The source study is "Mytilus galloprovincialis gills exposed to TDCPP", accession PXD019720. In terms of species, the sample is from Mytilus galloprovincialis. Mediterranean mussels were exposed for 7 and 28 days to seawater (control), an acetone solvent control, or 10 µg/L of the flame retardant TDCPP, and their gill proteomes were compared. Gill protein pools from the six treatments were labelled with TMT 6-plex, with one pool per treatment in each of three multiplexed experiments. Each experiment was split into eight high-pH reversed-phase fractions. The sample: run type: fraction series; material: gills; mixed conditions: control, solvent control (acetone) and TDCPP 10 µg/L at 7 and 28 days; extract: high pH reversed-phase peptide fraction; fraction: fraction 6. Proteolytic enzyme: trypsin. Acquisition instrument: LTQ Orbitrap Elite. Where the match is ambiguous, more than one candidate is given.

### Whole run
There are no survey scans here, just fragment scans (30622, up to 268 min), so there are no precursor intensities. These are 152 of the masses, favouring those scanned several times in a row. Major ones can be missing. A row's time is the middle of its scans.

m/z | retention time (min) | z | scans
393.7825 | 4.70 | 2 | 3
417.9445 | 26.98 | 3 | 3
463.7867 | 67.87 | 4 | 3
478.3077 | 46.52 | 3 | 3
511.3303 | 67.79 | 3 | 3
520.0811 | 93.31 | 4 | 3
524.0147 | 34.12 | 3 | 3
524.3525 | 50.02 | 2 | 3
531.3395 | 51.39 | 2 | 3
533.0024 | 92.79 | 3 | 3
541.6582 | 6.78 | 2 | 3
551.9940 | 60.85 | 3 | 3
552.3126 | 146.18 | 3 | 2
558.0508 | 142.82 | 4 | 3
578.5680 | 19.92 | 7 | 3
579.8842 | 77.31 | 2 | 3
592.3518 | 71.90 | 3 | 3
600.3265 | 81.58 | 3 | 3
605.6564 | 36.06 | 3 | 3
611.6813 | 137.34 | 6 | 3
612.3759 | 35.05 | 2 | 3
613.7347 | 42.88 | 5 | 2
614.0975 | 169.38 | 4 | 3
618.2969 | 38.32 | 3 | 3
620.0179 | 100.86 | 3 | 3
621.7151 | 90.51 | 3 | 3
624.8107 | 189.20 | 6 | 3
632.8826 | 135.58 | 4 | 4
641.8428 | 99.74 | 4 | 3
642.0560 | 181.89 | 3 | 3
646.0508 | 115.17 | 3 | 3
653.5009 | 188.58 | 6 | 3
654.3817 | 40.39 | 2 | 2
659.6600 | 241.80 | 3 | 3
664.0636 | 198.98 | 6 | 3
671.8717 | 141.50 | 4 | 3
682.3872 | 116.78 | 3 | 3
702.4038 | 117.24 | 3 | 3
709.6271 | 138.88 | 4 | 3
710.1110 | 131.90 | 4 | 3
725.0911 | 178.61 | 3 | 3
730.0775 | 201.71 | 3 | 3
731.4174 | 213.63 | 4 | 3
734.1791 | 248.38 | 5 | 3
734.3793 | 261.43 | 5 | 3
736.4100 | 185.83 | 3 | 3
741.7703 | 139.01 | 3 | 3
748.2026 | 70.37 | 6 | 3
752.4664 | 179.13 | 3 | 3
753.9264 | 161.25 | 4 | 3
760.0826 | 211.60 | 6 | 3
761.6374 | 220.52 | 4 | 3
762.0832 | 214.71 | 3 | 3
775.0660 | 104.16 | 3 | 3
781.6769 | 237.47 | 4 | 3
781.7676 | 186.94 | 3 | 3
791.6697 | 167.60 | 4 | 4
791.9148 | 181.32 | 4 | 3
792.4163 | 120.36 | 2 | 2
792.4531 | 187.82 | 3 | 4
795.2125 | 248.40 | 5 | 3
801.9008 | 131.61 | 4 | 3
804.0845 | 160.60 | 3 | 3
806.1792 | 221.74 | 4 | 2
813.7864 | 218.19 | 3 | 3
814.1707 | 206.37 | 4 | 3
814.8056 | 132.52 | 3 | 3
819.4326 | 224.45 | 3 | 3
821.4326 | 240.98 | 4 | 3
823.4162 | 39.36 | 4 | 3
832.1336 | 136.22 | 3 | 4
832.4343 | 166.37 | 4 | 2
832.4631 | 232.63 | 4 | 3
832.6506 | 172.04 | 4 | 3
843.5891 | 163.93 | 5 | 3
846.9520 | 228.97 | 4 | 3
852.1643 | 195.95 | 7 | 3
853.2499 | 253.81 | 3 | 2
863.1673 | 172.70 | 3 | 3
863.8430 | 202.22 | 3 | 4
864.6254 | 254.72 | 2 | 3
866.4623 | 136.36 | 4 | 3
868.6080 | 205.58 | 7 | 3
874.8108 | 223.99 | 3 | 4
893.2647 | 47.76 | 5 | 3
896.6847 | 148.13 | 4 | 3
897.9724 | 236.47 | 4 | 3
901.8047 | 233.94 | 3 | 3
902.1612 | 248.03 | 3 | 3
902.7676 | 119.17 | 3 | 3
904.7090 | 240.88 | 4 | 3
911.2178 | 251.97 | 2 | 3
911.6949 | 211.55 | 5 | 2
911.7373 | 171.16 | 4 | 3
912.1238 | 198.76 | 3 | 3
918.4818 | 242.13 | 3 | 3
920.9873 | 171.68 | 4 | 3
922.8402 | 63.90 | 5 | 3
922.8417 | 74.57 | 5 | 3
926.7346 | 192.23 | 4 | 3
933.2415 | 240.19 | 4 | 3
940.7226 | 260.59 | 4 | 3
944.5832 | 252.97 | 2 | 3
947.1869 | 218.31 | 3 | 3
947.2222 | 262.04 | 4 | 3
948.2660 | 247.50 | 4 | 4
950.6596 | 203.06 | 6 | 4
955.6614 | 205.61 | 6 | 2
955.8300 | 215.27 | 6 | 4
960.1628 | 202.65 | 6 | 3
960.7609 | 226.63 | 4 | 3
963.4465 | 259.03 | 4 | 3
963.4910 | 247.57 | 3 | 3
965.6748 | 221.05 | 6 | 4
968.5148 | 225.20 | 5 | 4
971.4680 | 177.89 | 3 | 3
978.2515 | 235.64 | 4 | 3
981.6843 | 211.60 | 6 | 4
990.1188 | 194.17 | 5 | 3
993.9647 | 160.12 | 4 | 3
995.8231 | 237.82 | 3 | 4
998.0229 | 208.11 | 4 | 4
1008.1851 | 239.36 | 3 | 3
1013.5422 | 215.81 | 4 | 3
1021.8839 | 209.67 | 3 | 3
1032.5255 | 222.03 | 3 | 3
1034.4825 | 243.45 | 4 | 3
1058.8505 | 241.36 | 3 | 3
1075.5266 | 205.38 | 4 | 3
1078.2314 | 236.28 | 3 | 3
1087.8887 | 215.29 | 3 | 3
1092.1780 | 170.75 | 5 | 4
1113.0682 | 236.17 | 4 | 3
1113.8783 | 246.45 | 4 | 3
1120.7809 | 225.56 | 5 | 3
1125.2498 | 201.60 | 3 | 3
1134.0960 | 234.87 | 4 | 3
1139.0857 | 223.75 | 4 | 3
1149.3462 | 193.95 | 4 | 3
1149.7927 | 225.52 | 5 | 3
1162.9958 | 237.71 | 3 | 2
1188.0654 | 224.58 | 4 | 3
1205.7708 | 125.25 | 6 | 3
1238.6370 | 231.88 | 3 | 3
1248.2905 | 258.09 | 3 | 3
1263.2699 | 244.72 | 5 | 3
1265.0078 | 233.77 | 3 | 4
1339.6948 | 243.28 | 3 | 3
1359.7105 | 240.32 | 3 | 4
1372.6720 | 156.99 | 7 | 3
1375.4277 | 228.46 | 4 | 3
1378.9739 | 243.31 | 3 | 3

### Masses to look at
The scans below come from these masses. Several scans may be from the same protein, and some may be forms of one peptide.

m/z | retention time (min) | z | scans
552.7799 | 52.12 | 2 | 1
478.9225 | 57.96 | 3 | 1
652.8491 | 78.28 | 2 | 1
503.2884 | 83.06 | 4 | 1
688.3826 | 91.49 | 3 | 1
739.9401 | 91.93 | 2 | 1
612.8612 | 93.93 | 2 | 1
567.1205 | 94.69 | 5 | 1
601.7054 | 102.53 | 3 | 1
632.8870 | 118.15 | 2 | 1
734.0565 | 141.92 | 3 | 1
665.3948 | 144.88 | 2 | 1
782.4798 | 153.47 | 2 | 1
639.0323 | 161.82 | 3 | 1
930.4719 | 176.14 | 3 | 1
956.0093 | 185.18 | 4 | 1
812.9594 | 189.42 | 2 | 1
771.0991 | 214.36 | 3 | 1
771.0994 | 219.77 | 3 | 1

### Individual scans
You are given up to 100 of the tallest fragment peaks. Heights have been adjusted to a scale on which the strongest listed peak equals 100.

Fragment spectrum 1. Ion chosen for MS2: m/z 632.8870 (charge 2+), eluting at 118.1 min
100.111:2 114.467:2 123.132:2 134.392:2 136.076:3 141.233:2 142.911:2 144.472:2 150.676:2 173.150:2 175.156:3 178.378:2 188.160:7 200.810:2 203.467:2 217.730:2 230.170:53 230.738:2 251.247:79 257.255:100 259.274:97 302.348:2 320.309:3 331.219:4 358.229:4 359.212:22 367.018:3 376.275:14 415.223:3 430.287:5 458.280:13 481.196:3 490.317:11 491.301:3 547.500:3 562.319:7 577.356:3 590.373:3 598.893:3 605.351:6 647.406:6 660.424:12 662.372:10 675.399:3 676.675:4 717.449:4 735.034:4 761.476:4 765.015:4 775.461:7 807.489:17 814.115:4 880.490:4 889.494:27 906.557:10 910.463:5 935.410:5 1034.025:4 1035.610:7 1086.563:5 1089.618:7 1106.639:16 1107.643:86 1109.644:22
Candidate: [TMT6plex]-EVFGLNK[TMT6plex] (almost certain, 99%)
Annotation: whole tag = 230.17 | a1+ = 331.22 | b1+ = 359.21 | y1+ = 376.28 | a2+ = 430.29 | b2+ = 458.28 | y2+ = 490.32 | a3+ = 577.36 | b3+ = 605.35 | y4+ = 660.42 | b4+ = 662.37 | b5+ = 775.46 | y5+ = 807.49 | b6+ = 889.49 | y6+ = 906.56

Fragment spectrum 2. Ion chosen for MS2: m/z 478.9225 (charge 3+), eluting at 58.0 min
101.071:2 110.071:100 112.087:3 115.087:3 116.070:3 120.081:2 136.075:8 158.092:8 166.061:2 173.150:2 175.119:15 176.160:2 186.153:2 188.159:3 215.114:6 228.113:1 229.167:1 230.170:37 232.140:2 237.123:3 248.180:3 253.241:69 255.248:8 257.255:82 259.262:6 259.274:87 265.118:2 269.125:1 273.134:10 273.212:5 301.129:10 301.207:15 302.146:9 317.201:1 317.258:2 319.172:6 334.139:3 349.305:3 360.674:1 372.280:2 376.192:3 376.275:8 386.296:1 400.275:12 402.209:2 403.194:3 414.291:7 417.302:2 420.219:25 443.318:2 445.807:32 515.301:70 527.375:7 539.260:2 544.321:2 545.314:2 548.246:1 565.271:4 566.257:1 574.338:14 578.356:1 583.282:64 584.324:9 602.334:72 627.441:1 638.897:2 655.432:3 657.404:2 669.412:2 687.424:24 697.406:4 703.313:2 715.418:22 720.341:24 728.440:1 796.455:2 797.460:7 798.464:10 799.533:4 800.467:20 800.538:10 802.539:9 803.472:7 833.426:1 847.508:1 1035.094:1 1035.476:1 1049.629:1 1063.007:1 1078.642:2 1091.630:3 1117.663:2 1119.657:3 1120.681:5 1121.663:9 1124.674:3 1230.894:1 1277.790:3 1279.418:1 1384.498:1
Candidate: [TMT6plex]-AVDSIHYTSGR (almost certain, 99%)
Annotation: immonium H = 110.07 | immonium R-NH3 = 112.09 | immonium Y = 136.08 | y1-NH3+ = 158.09 | y1+ = 175.12 | y2-NH3+ = 215.11 | whole tag = 230.17 | y2+ = 232.14 | internal YT-CO = 237.12 | internal YT = 265.12 | internal HY-CO = 273.13 | a1+ = 273.21 | internal HY = 301.13 | b1+ = 301.21 | y3-NH3+ = 302.15 | y3+ = 319.17 | y6++ = 360.67 | a2+ = 372.28 | b2+ = 400.28 | y4-H2O+ = 402.21 | y4-NH3+ = 403.19 | y4+ = 420.22 | b3+ = 515.30 | y5-H2O+ = 565.27 | y5-NH3+ = 566.26 | a4+ = 574.34 | y5+ = 583.28 | b4-H2O+ = 584.32 | b4+ = 602.33 | a5+ = 687.42 | b5-H2O+ = 697.41 | y6-NH3+ = 703.31 | b5+ = 715.42 | y6+ = 720.34 | y7+ = 833.43 | y9+ = 1035.48

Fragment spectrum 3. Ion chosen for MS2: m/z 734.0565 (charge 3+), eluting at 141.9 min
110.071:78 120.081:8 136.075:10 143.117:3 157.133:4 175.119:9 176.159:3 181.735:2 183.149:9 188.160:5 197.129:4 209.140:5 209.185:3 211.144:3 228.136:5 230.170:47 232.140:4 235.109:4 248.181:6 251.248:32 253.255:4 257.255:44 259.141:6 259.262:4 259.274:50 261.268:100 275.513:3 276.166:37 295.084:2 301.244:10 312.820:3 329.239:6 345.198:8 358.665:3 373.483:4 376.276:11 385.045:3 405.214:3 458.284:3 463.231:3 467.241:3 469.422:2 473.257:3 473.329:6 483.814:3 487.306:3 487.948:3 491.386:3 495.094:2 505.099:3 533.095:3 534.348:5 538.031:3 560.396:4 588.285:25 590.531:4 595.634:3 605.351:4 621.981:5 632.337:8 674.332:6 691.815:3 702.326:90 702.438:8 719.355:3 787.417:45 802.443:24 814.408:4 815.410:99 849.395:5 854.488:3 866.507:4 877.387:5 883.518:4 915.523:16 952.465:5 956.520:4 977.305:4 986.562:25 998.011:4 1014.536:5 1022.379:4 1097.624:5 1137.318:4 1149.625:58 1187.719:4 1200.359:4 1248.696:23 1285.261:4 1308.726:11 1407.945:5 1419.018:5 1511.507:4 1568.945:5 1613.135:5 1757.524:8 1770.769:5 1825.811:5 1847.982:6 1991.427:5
Candidate: [TMT6plex]-DQDNIHVYAIGIGLADTR (almost certain, 99%)
Annotation: immonium H = 110.07 | immonium Y = 136.08 | y1+ = 175.12 | internal NI = 228.14 | whole tag = 230.17 | internal YA = 235.11 | y2-NH3+ = 259.14 | y2+ = 276.17 | b1+ = 345.20 | internal YAIG = 405.21 | b2+ = 473.26 | b3+ = 588.29 | y6+ = 632.34 | a4+ = 674.33 | b4+ = 702.33 | a5+ = 787.42 | y8+ = 802.44 | b5+ = 815.41 | y9+ = 915.52 | b6+ = 952.47 | y10+ = 986.56 | y11+ = 1149.63 | y12+ = 1248.70

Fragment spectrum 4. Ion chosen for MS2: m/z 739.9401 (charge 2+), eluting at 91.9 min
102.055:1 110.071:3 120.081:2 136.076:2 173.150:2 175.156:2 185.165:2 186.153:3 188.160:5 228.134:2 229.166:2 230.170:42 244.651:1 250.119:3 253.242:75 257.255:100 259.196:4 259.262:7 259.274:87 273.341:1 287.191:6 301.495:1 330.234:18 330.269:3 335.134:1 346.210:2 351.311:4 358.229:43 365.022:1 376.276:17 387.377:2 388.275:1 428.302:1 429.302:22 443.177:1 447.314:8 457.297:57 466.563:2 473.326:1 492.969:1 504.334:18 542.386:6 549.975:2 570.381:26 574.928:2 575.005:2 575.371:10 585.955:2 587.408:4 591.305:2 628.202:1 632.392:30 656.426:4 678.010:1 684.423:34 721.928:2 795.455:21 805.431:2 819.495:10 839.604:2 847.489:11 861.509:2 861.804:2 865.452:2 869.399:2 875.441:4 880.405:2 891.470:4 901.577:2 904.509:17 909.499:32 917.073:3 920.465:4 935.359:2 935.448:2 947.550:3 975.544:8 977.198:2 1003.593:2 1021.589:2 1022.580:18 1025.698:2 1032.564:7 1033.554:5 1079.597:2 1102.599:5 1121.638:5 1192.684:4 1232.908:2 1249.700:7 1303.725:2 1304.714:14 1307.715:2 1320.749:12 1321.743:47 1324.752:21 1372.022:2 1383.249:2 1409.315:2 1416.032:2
Candidate: [TMT6plex]-GAVINYGAGAK[TMT6plex] (almost certain, 99%)
Annotation: immonium Y = 136.08 | internal IN = 228.13 | whole tag = 230.17 | a1+ = 259.20 | b1+ = 287.19 | a2+ = 330.23 | internal NYG = 335.13 | b2+ = 358.23 | y1+ = 376.28 | a3+ = 429.30 | y2+ = 447.31 | b3+ = 457.30 | y3+ = 504.33 | a4+ = 542.39 | b4+ = 570.38 | y4+ = 575.37 | y5+ = 632.39 | a5+ = 656.43 | b5+ = 684.42 | y6+ = 795.46 | a6+ = 819.50 | b6+ = 847.49 | b7+ = 904.51 | y7+ = 909.50 | a8+ = 947.55 | b8+ = 975.54 | y8+ = 1022.58 | b9+ = 1032.56 | y10+ = 1192.68

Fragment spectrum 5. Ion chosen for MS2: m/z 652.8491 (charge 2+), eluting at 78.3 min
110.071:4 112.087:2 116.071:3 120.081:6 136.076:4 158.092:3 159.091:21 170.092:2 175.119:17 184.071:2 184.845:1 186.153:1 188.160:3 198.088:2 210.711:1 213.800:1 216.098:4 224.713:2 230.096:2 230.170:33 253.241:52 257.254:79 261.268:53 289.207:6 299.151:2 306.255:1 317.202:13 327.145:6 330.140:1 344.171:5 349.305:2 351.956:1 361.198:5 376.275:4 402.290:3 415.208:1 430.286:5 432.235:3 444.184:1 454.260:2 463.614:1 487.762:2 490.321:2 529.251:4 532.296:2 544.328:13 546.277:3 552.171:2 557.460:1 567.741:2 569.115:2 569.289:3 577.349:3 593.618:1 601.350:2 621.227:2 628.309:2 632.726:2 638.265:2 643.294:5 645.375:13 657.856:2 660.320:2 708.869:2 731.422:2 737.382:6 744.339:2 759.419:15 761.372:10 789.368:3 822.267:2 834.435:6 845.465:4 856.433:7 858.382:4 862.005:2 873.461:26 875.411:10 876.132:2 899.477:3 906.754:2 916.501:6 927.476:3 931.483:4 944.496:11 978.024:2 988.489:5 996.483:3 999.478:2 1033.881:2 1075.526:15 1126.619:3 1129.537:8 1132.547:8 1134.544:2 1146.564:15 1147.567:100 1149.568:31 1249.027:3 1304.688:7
Candidate: [TMT6plex]-SLNTNNAWR (almost certain, 99%)
Annotation: immonium R-NH3 = 112.09 | y1-NH3+ = 158.09 | immonium W = 159.09 | y1+ = 175.12 | whole tag = 230.17 | a1+ = 289.21 | b1+ = 317.20 | internal NTN = 330.14 | y2-NH3+ = 344.17 | y2+ = 361.20 | a2+ = 402.29 | y3-NH3+ = 415.21 | b2+ = 430.29 | y3+ = 432.24 | internal NTNN = 444.18 | y4-NH3+ = 529.25 | b3+ = 544.33 | y4+ = 546.28 | y5-NH3+ = 643.29 | b4+ = 645.38 | y5+ = 660.32 | a5+ = 731.42 | y6-NH3+ = 744.34 | b5+ = 759.42 | y6+ = 761.37 | a6+ = 845.47 | b6-NH3+ = 856.43 | y7-NH3+ = 858.38 | b6+ = 873.46 | y7+ = 875.41 | a7+ = 916.50 | b7-NH3+ = 927.48 | b7+ = 944.50 | y8+ = 988.49 | precursor+ = 1304.69
Likely interfering peptide: [TMT6plex]-SHDGYSFPPC[Carbamidomethyl]SNK[TMT6plex], 3+, precursor 651.99. Ions: y1+ = 376.28 | b2+ = 454.26 | y2+ = 490.32 | b3+ = 569.29 | y3+ = 577.35 | y4+ = 737.38 | b5+ = 789.37 | y5+ = 834.44 | y6+ = 931.48

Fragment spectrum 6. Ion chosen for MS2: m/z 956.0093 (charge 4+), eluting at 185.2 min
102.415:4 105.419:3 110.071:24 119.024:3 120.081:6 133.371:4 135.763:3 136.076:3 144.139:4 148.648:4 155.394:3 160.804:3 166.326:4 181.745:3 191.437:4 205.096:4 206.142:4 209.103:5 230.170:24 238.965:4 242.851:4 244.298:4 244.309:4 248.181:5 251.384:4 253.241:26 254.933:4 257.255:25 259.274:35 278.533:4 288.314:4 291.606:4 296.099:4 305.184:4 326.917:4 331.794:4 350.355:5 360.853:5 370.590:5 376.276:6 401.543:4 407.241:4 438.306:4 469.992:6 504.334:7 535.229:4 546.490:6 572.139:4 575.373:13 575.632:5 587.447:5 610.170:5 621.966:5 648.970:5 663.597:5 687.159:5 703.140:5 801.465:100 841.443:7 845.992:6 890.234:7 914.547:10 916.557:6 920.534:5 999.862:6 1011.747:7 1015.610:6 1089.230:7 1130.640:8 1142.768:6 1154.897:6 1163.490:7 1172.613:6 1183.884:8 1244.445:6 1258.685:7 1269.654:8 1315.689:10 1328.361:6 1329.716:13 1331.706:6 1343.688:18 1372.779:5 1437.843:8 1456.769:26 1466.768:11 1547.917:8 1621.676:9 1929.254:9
Candidate: [TMT6plex]-GDRPDAQNFLIIITDGVSNVHAENTIPEAQK[TMT6plex] (highly likely, 90%)
Annotation: immonium H = 110.07 | immonium F = 120.08 | whole tag = 230.17 | y1+ = 376.28 | y2+ = 504.33 | y3+ = 575.37 | y5+ = 801.47 | b6+ = 841.44 | y6+ = 914.55 | y7+ = 1015.61 | y9+ = 1258.69 | a10+ = 1315.69 | y10+ = 1329.72 | b10+ = 1343.69 | b11+ = 1456.77 | y11+ = 1466.77

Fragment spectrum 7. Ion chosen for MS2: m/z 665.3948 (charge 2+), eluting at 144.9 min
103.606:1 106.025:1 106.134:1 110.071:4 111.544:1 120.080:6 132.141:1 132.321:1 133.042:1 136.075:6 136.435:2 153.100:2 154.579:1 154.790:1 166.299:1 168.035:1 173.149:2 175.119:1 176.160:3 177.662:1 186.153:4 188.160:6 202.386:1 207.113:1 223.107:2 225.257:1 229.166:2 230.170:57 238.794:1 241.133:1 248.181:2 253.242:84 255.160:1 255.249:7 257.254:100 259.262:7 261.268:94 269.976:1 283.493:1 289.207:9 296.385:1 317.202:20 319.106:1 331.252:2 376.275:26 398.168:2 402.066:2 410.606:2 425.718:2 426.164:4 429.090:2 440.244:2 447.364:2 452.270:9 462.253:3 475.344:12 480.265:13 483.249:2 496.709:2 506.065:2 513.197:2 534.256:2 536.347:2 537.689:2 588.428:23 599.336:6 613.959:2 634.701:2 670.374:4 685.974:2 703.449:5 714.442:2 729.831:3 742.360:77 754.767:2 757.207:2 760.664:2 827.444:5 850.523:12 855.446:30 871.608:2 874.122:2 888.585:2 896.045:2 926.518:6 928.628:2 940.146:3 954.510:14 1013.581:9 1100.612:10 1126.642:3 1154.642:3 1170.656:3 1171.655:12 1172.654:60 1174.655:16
Candidate: [TMT6plex]-SYFDLVK[TMT6plex] (almost certain, 99%)
Annotation: immonium F = 120.08 | immonium Y = 136.08 | whole tag = 230.17 | a1+ = 289.21 | b1+ = 317.20 | y1+ = 376.28 | internal YFD = 426.16 | a2+ = 452.27 | b2-H2O+ = 462.25 | y2+ = 475.34 | b2+ = 480.27 | y3+ = 588.43 | a3+ = 599.34 | y4+ = 703.45 | b4+ = 742.36 | a5+ = 827.44 | y5+ = 850.52 | b5+ = 855.45 | a6+ = 926.52 | b6+ = 954.51 | y6+ = 1013.58

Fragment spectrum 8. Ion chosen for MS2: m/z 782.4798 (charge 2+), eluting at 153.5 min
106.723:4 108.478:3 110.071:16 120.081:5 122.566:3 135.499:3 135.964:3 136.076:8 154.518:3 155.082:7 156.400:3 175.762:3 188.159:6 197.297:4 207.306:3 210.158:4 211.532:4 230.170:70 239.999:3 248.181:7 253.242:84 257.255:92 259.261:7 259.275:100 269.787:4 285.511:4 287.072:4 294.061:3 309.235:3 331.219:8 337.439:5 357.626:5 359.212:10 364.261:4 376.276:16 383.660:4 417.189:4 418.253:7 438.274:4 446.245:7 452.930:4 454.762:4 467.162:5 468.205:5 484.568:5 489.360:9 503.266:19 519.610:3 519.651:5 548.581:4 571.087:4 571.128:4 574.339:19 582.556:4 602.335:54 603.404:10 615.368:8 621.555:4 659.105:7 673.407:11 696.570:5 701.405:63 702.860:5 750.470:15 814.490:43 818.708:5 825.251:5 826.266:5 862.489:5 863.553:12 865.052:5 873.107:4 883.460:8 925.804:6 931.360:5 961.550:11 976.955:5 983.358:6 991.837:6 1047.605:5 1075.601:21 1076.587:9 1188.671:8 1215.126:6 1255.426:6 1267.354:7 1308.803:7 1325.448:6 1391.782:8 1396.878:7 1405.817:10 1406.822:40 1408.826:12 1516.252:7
Candidate: [TMT6plex]-ESGVVIFNLK[TMT6plex] (almost certain, 99%)
Annotation: immonium F = 120.08 | whole tag = 230.17 | a1+ = 331.22 | b1+ = 359.21 | y1+ = 376.28 | a2+ = 418.25 | b2+ = 446.25 | y2+ = 489.36 | b3+ = 503.27 | a4+ = 574.34 | b4+ = 602.34 | y3+ = 603.40 | a5+ = 673.41 | b5+ = 701.41 | y4+ = 750.47 | b6+ = 814.49 | y5+ = 863.55 | b7+ = 961.55 | a8+ = 1047.61 | b8+ = 1075.60 | b9+ = 1188.67

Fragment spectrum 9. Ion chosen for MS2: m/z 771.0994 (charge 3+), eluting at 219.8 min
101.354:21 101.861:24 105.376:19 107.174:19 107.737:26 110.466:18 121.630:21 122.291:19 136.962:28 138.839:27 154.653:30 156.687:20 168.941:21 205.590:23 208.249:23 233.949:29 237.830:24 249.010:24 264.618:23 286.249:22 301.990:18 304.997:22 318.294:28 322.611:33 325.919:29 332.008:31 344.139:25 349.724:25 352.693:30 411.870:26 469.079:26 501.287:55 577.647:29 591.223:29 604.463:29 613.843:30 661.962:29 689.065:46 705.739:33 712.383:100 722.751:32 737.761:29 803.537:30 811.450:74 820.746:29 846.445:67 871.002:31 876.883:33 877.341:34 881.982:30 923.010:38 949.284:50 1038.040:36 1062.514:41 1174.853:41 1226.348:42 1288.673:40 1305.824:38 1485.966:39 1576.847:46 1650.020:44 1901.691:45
Candidate: [TMT6plex]-DGVPNVVIILTDGVSNINSR (about even, 45%); alternatively [TMT6plex]-DGVPNVVLILTDGVSNINSR (about even, 45%)
The sequence fits with Ile and with Leu.
Annotation, assuming the first: b3+ = 501.29 | b5+ = 712.38 | b6+ = 811.45 | y8+ = 846.45 | y10+ = 1062.51 | y12+ = 1288.67

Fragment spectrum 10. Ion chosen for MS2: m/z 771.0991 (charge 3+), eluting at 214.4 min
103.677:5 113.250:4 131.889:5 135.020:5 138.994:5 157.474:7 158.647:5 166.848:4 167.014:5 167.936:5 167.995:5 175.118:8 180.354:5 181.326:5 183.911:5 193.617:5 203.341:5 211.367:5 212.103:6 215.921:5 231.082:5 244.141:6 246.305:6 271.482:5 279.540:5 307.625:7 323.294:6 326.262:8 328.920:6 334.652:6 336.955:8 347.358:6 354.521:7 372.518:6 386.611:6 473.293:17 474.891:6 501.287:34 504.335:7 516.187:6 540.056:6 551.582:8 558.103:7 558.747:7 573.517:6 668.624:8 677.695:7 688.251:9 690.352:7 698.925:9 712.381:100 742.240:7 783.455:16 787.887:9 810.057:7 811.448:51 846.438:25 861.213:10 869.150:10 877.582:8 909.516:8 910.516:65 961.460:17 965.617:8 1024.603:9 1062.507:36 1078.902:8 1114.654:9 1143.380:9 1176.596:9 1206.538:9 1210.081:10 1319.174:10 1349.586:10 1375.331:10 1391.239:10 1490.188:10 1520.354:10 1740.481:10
Candidate: [TMT6plex]-DGVPNVVIILTDGVSNINSR (about even, 45%); alternatively [TMT6plex]-DGVPNVVLILTDGVSNINSR (about even, 45%)
The sequence fits with Ile and with Leu.
Annotation, assuming the first: y1+ = 175.12 | internal PN = 212.10 | y2-H2O+ = 244.14 | a3+ = 473.29 | b3+ = 501.29 | y6+ = 690.35 | b5+ = 712.38 | a6+ = 783.46 | b6+ = 811.45 | y8+ = 846.44 | b7+ = 910.52 | y9+ = 961.46 | y10+ = 1062.51

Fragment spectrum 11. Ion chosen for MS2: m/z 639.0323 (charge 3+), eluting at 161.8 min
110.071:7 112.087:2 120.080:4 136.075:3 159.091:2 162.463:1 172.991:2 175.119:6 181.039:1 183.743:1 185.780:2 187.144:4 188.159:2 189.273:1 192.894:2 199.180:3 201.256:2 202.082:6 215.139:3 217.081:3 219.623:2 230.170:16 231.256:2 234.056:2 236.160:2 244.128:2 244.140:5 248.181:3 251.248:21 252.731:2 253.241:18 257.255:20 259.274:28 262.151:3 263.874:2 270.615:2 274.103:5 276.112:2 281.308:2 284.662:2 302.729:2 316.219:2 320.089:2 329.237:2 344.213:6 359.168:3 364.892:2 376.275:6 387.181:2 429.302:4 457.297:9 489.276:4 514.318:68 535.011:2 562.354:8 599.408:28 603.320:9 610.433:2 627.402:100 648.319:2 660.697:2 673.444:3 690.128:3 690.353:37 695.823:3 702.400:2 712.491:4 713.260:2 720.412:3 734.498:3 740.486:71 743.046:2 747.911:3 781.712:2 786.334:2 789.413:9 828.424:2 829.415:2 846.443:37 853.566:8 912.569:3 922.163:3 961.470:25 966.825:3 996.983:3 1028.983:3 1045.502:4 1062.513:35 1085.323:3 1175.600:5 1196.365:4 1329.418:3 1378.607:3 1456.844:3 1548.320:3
Candidate: [TMT6plex]-NIGIIITDGVSNINSR (almost certain, 99%)
Annotation: immonium R-NH3 = 112.09 | y1+ = 175.12 | internal IT-CO = 187.14 | internal SN = 202.08 | internal IT = 215.14 | internal TD = 217.08 | whole tag = 230.17 | internal GVS = 244.13 | y2-H2O+ = 244.14 | y2+ = 262.15 | internal TDG = 274.10 | a1+ = 316.22 | b1+ = 344.21 | y3-NH3+ = 359.17 | a2+ = 429.30 | b2+ = 457.30 | y4+ = 489.28 | b3+ = 514.32 | a4+ = 599.41 | y5+ = 603.32 | b4+ = 627.40 | y6+ = 690.35 | a5+ = 712.49 | b5+ = 740.49 | y7+ = 789.41 | y8-H2O+ = 828.42 | y8-NH3+ = 829.42 | y8+ = 846.44 | b6+ = 853.57 | y9+ = 961.47 | y10+ = 1062.51 | y11+ = 1175.60

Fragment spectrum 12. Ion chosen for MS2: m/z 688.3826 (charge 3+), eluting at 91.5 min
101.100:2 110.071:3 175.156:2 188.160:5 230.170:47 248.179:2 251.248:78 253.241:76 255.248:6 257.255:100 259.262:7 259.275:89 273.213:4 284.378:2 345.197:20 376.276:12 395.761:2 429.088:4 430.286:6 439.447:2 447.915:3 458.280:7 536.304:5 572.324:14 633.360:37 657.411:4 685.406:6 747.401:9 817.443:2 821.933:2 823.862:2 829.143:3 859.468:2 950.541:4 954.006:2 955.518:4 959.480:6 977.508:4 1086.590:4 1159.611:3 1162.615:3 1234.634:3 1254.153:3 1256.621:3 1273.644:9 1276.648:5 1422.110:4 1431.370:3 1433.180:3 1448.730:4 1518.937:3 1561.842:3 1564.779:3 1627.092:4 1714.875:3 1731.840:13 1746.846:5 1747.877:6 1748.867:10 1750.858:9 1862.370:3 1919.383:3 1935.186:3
Candidate: [TMT6plex]-DINLC[Carbamidomethyl]NK[TMT6plex]NPC[Carbamidomethyl]K[TMT6plex] (almost certain, 99%)
Annotation: whole tag = 230.17 | b1+ = 345.20 | y1+ = 376.28 | a2+ = 430.29 | b2+ = 458.28 | y2+ = 536.30 | b3+ = 572.32 | y3+ = 633.36 | a4+ = 657.41 | b4+ = 685.41 | y4+ = 747.40 | b6+ = 959.48

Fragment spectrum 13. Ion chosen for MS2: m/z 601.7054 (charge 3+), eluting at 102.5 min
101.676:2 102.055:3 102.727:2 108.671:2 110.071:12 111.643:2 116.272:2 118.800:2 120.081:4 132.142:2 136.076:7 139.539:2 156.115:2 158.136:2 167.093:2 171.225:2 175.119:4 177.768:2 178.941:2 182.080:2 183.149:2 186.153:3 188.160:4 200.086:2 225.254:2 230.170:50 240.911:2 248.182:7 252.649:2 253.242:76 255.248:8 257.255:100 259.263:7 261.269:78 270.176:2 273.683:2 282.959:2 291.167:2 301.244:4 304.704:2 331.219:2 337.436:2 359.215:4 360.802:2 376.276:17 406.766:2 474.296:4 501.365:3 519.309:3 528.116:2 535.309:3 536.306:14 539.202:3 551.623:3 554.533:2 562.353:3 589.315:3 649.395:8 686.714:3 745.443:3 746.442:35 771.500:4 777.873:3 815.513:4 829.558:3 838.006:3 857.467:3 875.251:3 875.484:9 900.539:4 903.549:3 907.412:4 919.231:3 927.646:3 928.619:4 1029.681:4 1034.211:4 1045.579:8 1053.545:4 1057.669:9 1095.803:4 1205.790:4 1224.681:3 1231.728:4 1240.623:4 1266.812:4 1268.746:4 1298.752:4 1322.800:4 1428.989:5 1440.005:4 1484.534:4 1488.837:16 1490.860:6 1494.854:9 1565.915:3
Candidate: [TMT6plex]-EK[TMT6plex]LVEPLC[Carbamidomethyl]K[TMT6plex] (almost certain, 99%)
Annotation: immonium E = 102.06 | whole tag = 230.17 | a1+ = 331.22 | b1+ = 359.22 | y1+ = 376.28 | b3-NH3++ = 406.77 | y7-H2O++ = 535.31 | y2+ = 536.31 | y3+ = 649.40 | y4+ = 746.44 | b3+ = 829.56 | y5-H2O+ = 857.47 | y5+ = 875.48 | b4+ = 928.62 | b5+ = 1057.67

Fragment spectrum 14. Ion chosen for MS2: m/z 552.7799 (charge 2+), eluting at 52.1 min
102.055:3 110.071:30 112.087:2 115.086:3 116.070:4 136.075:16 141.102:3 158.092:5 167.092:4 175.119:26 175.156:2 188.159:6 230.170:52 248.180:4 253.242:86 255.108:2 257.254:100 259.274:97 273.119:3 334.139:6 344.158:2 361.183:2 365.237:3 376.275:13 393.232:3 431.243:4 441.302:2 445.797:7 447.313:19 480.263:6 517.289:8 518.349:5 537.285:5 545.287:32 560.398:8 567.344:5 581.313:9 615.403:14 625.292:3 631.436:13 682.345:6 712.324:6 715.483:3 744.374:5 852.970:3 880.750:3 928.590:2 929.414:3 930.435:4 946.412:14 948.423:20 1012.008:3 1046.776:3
Candidate: [TMT6plex]-YSTYADR (highly likely, 90%)
Annotation: immonium R-NH3 = 112.09 | immonium Y = 136.08 | y1-NH3+ = 158.09 | y1+ = 175.12 | whole tag = 230.17 | y2-NH3+ = 273.12 | y3-NH3+ = 344.16 | y3+ = 361.18 | a1+ = 365.24 | b1+ = 393.23 | b2+ = 480.26 | b3+ = 581.31 | y5+ = 625.29 | y6+ = 712.32 | b4+ = 744.37 | b6+ = 930.44

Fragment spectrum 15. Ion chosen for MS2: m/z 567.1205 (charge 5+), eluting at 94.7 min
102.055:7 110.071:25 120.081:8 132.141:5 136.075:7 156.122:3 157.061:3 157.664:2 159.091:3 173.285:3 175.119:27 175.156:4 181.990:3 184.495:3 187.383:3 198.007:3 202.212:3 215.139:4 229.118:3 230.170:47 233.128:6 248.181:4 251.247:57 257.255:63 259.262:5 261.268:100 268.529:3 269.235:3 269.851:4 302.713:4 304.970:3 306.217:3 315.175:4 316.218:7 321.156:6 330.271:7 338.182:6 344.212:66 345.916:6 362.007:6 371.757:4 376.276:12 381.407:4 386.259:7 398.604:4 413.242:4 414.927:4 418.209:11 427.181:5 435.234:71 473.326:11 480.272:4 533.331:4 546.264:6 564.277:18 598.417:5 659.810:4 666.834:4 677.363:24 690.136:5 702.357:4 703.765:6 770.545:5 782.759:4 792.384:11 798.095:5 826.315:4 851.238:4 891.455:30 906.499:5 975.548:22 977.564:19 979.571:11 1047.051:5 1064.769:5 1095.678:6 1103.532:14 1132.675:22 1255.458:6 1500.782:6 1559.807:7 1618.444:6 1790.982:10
Candidate: [TMT6plex]-NPPPMRPRPVK[TMT6plex]PDVDIEPYR (highly likely, 90%)
Annotation: immonium E = 102.06 | immonium Y = 136.08 | y1+ = 175.12 | whole tag = 230.17 | a1+ = 316.22 | y2-NH3+ = 321.16 | y2+ = 338.18 | b1+ = 344.21 | y3-NH3+ = 418.21 | internal PDVD = 427.18 | y3+ = 435.23 | y4-H2O+ = 546.26 | y4+ = 564.28 | y5+ = 677.36 | y6+ = 792.38 | y7+ = 891.46 | y9+ = 1103.53

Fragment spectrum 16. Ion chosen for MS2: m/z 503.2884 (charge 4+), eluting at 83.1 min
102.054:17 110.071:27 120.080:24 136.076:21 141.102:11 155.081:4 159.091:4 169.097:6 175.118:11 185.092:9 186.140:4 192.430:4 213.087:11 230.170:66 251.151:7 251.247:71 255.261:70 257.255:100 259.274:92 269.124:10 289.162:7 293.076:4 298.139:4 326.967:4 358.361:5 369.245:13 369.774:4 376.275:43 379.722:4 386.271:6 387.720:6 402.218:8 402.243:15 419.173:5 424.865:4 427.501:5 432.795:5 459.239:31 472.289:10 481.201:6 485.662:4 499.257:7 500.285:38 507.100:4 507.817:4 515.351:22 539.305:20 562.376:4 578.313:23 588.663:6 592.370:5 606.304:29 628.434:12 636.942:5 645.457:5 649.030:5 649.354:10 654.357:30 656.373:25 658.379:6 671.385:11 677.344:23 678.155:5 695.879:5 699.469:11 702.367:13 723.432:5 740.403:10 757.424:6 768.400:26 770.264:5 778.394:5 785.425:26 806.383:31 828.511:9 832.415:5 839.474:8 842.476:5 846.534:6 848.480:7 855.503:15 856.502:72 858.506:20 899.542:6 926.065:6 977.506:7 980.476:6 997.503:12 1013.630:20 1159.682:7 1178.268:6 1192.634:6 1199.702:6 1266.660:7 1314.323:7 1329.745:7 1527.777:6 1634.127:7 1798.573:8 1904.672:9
Candidate: [TMT6plex]-RMPGNPDPAEALRK[TMT6plex] (highly likely, 90%)
Annotation: immonium E = 102.05 | whole tag = 230.17 | y1+ = 376.28 | b1+ = 386.27 | b7++ = 499.26 | b2-NH3+ = 500.29 | y2-NH3+ = 515.35 | y3-NH3+ = 628.43 | y3+ = 645.46 | b4-NH3+ = 654.36 | b4+ = 671.39 | y4-NH3+ = 699.47 | b5-NH3+ = 768.40 | b5+ = 785.43 | y5-NH3+ = 828.51 | y6-NH3+ = 899.54 | b7-NH3+ = 980.48 | b7+ = 997.50 | y7+ = 1013.63

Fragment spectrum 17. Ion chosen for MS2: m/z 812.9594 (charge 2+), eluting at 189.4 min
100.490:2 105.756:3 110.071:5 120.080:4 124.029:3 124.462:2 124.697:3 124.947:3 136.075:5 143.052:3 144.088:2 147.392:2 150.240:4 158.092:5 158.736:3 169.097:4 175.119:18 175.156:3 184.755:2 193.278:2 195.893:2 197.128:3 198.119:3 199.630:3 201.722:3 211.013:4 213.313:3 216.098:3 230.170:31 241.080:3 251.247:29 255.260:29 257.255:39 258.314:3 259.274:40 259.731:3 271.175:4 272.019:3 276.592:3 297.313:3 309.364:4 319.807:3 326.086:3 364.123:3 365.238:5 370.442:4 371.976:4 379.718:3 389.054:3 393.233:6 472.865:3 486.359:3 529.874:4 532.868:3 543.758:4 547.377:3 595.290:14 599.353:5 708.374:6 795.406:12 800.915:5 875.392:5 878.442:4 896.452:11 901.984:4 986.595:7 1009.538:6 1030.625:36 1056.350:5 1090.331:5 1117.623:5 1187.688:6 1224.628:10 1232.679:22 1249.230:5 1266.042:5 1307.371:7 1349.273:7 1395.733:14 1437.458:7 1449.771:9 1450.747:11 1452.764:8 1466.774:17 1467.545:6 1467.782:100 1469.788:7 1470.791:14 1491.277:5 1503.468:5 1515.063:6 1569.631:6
Candidate: [TMT6plex]-YSDLSTLTNLLR (almost certain, 99%)
Annotation: immonium Y = 136.08 | y1-NH3+ = 158.09 | y1+ = 175.12 | whole tag = 230.17 | y2-NH3+ = 271.18 | y6++ = 365.24 | b1+ = 393.23 | b3+ = 595.29 | y5-NH3+ = 599.35 | b4+ = 708.37 | b5+ = 795.41 | b6-H2O+ = 878.44 | b6+ = 896.45 | b7+ = 1009.54 | y9+ = 1030.63 | b9+ = 1224.63 | y11+ = 1232.68

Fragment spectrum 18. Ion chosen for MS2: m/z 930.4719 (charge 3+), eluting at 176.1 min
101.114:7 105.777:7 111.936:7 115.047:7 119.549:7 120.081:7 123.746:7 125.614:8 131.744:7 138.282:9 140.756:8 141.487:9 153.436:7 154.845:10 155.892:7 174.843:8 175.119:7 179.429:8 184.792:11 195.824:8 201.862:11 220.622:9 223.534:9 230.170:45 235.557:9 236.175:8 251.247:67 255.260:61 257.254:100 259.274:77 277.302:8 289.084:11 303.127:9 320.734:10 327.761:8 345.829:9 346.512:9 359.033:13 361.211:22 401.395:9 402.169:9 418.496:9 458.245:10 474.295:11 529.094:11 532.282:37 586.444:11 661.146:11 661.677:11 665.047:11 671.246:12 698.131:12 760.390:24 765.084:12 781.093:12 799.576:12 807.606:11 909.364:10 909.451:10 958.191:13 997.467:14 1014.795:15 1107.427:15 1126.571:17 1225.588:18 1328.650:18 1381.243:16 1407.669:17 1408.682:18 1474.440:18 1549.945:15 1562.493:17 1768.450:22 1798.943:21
Candidate: [TMT6plex]-MLEFC[Carbamidomethyl]K[TMT6plex]DFLSNADIDSGNVR (more likely than not, 65%)
Annotation: immonium F = 120.08 | y1+ = 175.12 | whole tag = 230.17 | b1+ = 361.21 | b2+ = 474.30 | y5+ = 532.28 | y7+ = 760.39 | y13+ = 1407.67 | y13+ M+1 = 1408.68

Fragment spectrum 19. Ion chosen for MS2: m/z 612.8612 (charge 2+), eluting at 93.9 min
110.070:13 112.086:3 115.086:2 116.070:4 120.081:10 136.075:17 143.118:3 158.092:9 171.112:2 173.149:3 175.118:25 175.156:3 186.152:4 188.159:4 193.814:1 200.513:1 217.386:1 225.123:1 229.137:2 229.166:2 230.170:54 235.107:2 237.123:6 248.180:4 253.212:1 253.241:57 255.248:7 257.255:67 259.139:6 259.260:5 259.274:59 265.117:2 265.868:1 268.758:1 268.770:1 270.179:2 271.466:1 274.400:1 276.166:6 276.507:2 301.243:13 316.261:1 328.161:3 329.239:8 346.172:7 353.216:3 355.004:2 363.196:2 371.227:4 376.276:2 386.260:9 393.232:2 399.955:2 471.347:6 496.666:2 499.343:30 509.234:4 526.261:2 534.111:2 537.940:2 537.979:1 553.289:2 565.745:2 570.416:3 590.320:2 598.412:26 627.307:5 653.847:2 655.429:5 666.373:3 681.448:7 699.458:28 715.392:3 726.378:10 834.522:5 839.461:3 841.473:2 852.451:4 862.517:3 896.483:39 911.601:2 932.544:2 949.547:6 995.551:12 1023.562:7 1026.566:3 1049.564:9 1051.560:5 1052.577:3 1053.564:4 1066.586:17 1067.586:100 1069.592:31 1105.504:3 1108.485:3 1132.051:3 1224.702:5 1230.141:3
Candidate: [TMT6plex]-VGIVTYSTR (almost certain, 99%)
Annotation: immonium R-NH3 = 112.09 | immonium Y = 136.08 | y1-NH3+ = 158.09 | y1+ = 175.12 | whole tag = 230.17 | y2-NH3+ = 259.14 | internal GIV = 270.18 | y2+ = 276.17 | a1+ = 301.24 | b1+ = 329.24 | y3-NH3+ = 346.17 | y3+ = 363.20 | internal GIVT = 371.23 | b2+ = 386.26 | a3+ = 471.35 | b3+ = 499.34 | y4-NH3+ = 509.23 | y4+ = 526.26 | a4+ = 570.42 | b4+ = 598.41 | y5+ = 627.31 | b5-H2O+ = 681.45 | b5+ = 699.46 | y6+ = 726.38 | a6+ = 834.52 | y7+ = 839.46 | b6+ = 862.52 | y8+ = 896.48 | b7+ = 949.55

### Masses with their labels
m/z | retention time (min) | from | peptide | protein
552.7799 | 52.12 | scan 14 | [TMT6plex]-YSTYADR | Collagen, type VI, alpha (A0A8B6H779)
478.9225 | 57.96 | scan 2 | [TMT6plex]-AVDSIHYTSGR | Collagen, type VI, alpha (A0A8B6H779)
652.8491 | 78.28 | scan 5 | [TMT6plex]-SLNTNNAWR | Collagen, type VI, alpha (A0A8B6H779)
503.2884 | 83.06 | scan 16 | [TMT6plex]-RMPGNPDPAEALRK[TMT6plex] | Collagen, type VI, alpha (A0A8B6H779)
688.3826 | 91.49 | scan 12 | [TMT6plex]-DINLC[Carbamidomethyl]NK[TMT6plex]NPC[Carbamidomethyl]K[TMT6plex] | Collagen, type VI, alpha (A0A8B6H779)
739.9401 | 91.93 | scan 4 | [TMT6plex]-GAVINYGAGAK[TMT6plex] | Collagen, type VI, alpha (A0A8B6H779)
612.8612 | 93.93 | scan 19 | [TMT6plex]-VGIVTYSTR | Collagen, type VI, alpha (A0A8B6H779)
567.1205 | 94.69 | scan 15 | [TMT6plex]-NPPPMRPRPVK[TMT6plex]PDVDIEPYR | a variant or close relative of Collagen, type VI, alpha (A0A8B6H779)
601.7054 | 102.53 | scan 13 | [TMT6plex]-EK[TMT6plex]LVEPLC[Carbamidomethyl]K[TMT6plex] | Collagen, type VI, alpha (A0A8B6H779)
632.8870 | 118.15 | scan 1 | [TMT6plex]-EVFGLNK[TMT6plex] | Collagen, type VI, alpha (A0A8B6H779)
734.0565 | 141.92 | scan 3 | [TMT6plex]-DQDNIHVYAIGIGLADTR | Collagen, type VI, alpha (A0A8B6H779)
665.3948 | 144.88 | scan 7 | [TMT6plex]-SYFDLVK[TMT6plex] | Collagen, type VI, alpha (A0A8B6H779)
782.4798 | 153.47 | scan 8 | [TMT6plex]-ESGVVIFNLK[TMT6plex] | Collagen, type VI, alpha (A0A8B6H779)
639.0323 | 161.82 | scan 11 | [TMT6plex]-NIGIIITDGVSNINSR | Collagen, type VI, alpha (A0A8B6H779)
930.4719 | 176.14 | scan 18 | [TMT6plex]-MLEFC[Carbamidomethyl]K[TMT6plex]DFLSNADIDSGNVR (uncertain) | Collagen, type VI, alpha (A0A8B6H779), if the peptide is right
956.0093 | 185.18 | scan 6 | [TMT6plex]-GDRPDAQNFLIIITDGVSNVHAENTIPEAQK[TMT6plex] | Collagen, type VI, alpha (A0A8B6H779)
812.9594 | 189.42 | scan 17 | [TMT6plex]-YSDLSTLTNLLR | Collagen, type VI, alpha (A0A8B6H779)
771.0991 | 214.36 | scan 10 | [TMT6plex]-DGVPNVVIILTDGVSNINSR (I or L uncertain) | Collagen, type VI, alpha (A0A8B6H779)
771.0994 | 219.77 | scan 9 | [TMT6plex]-DGVPNVVIILTDGVSNINSR (I or L uncertain) | Collagen, type VI, alpha (A0A8B6H779)

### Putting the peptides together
- Scans 1, 2, 3, 4, 5, 6, 7, 8, 9, 10, 11, 12, 13, 14, 15, 16, 17 and 19: 17 peptides of Collagen, type VI, alpha (MGAL_10B022863, A0A8B6H779) or of its close relatives. Scan 18 may belong here too.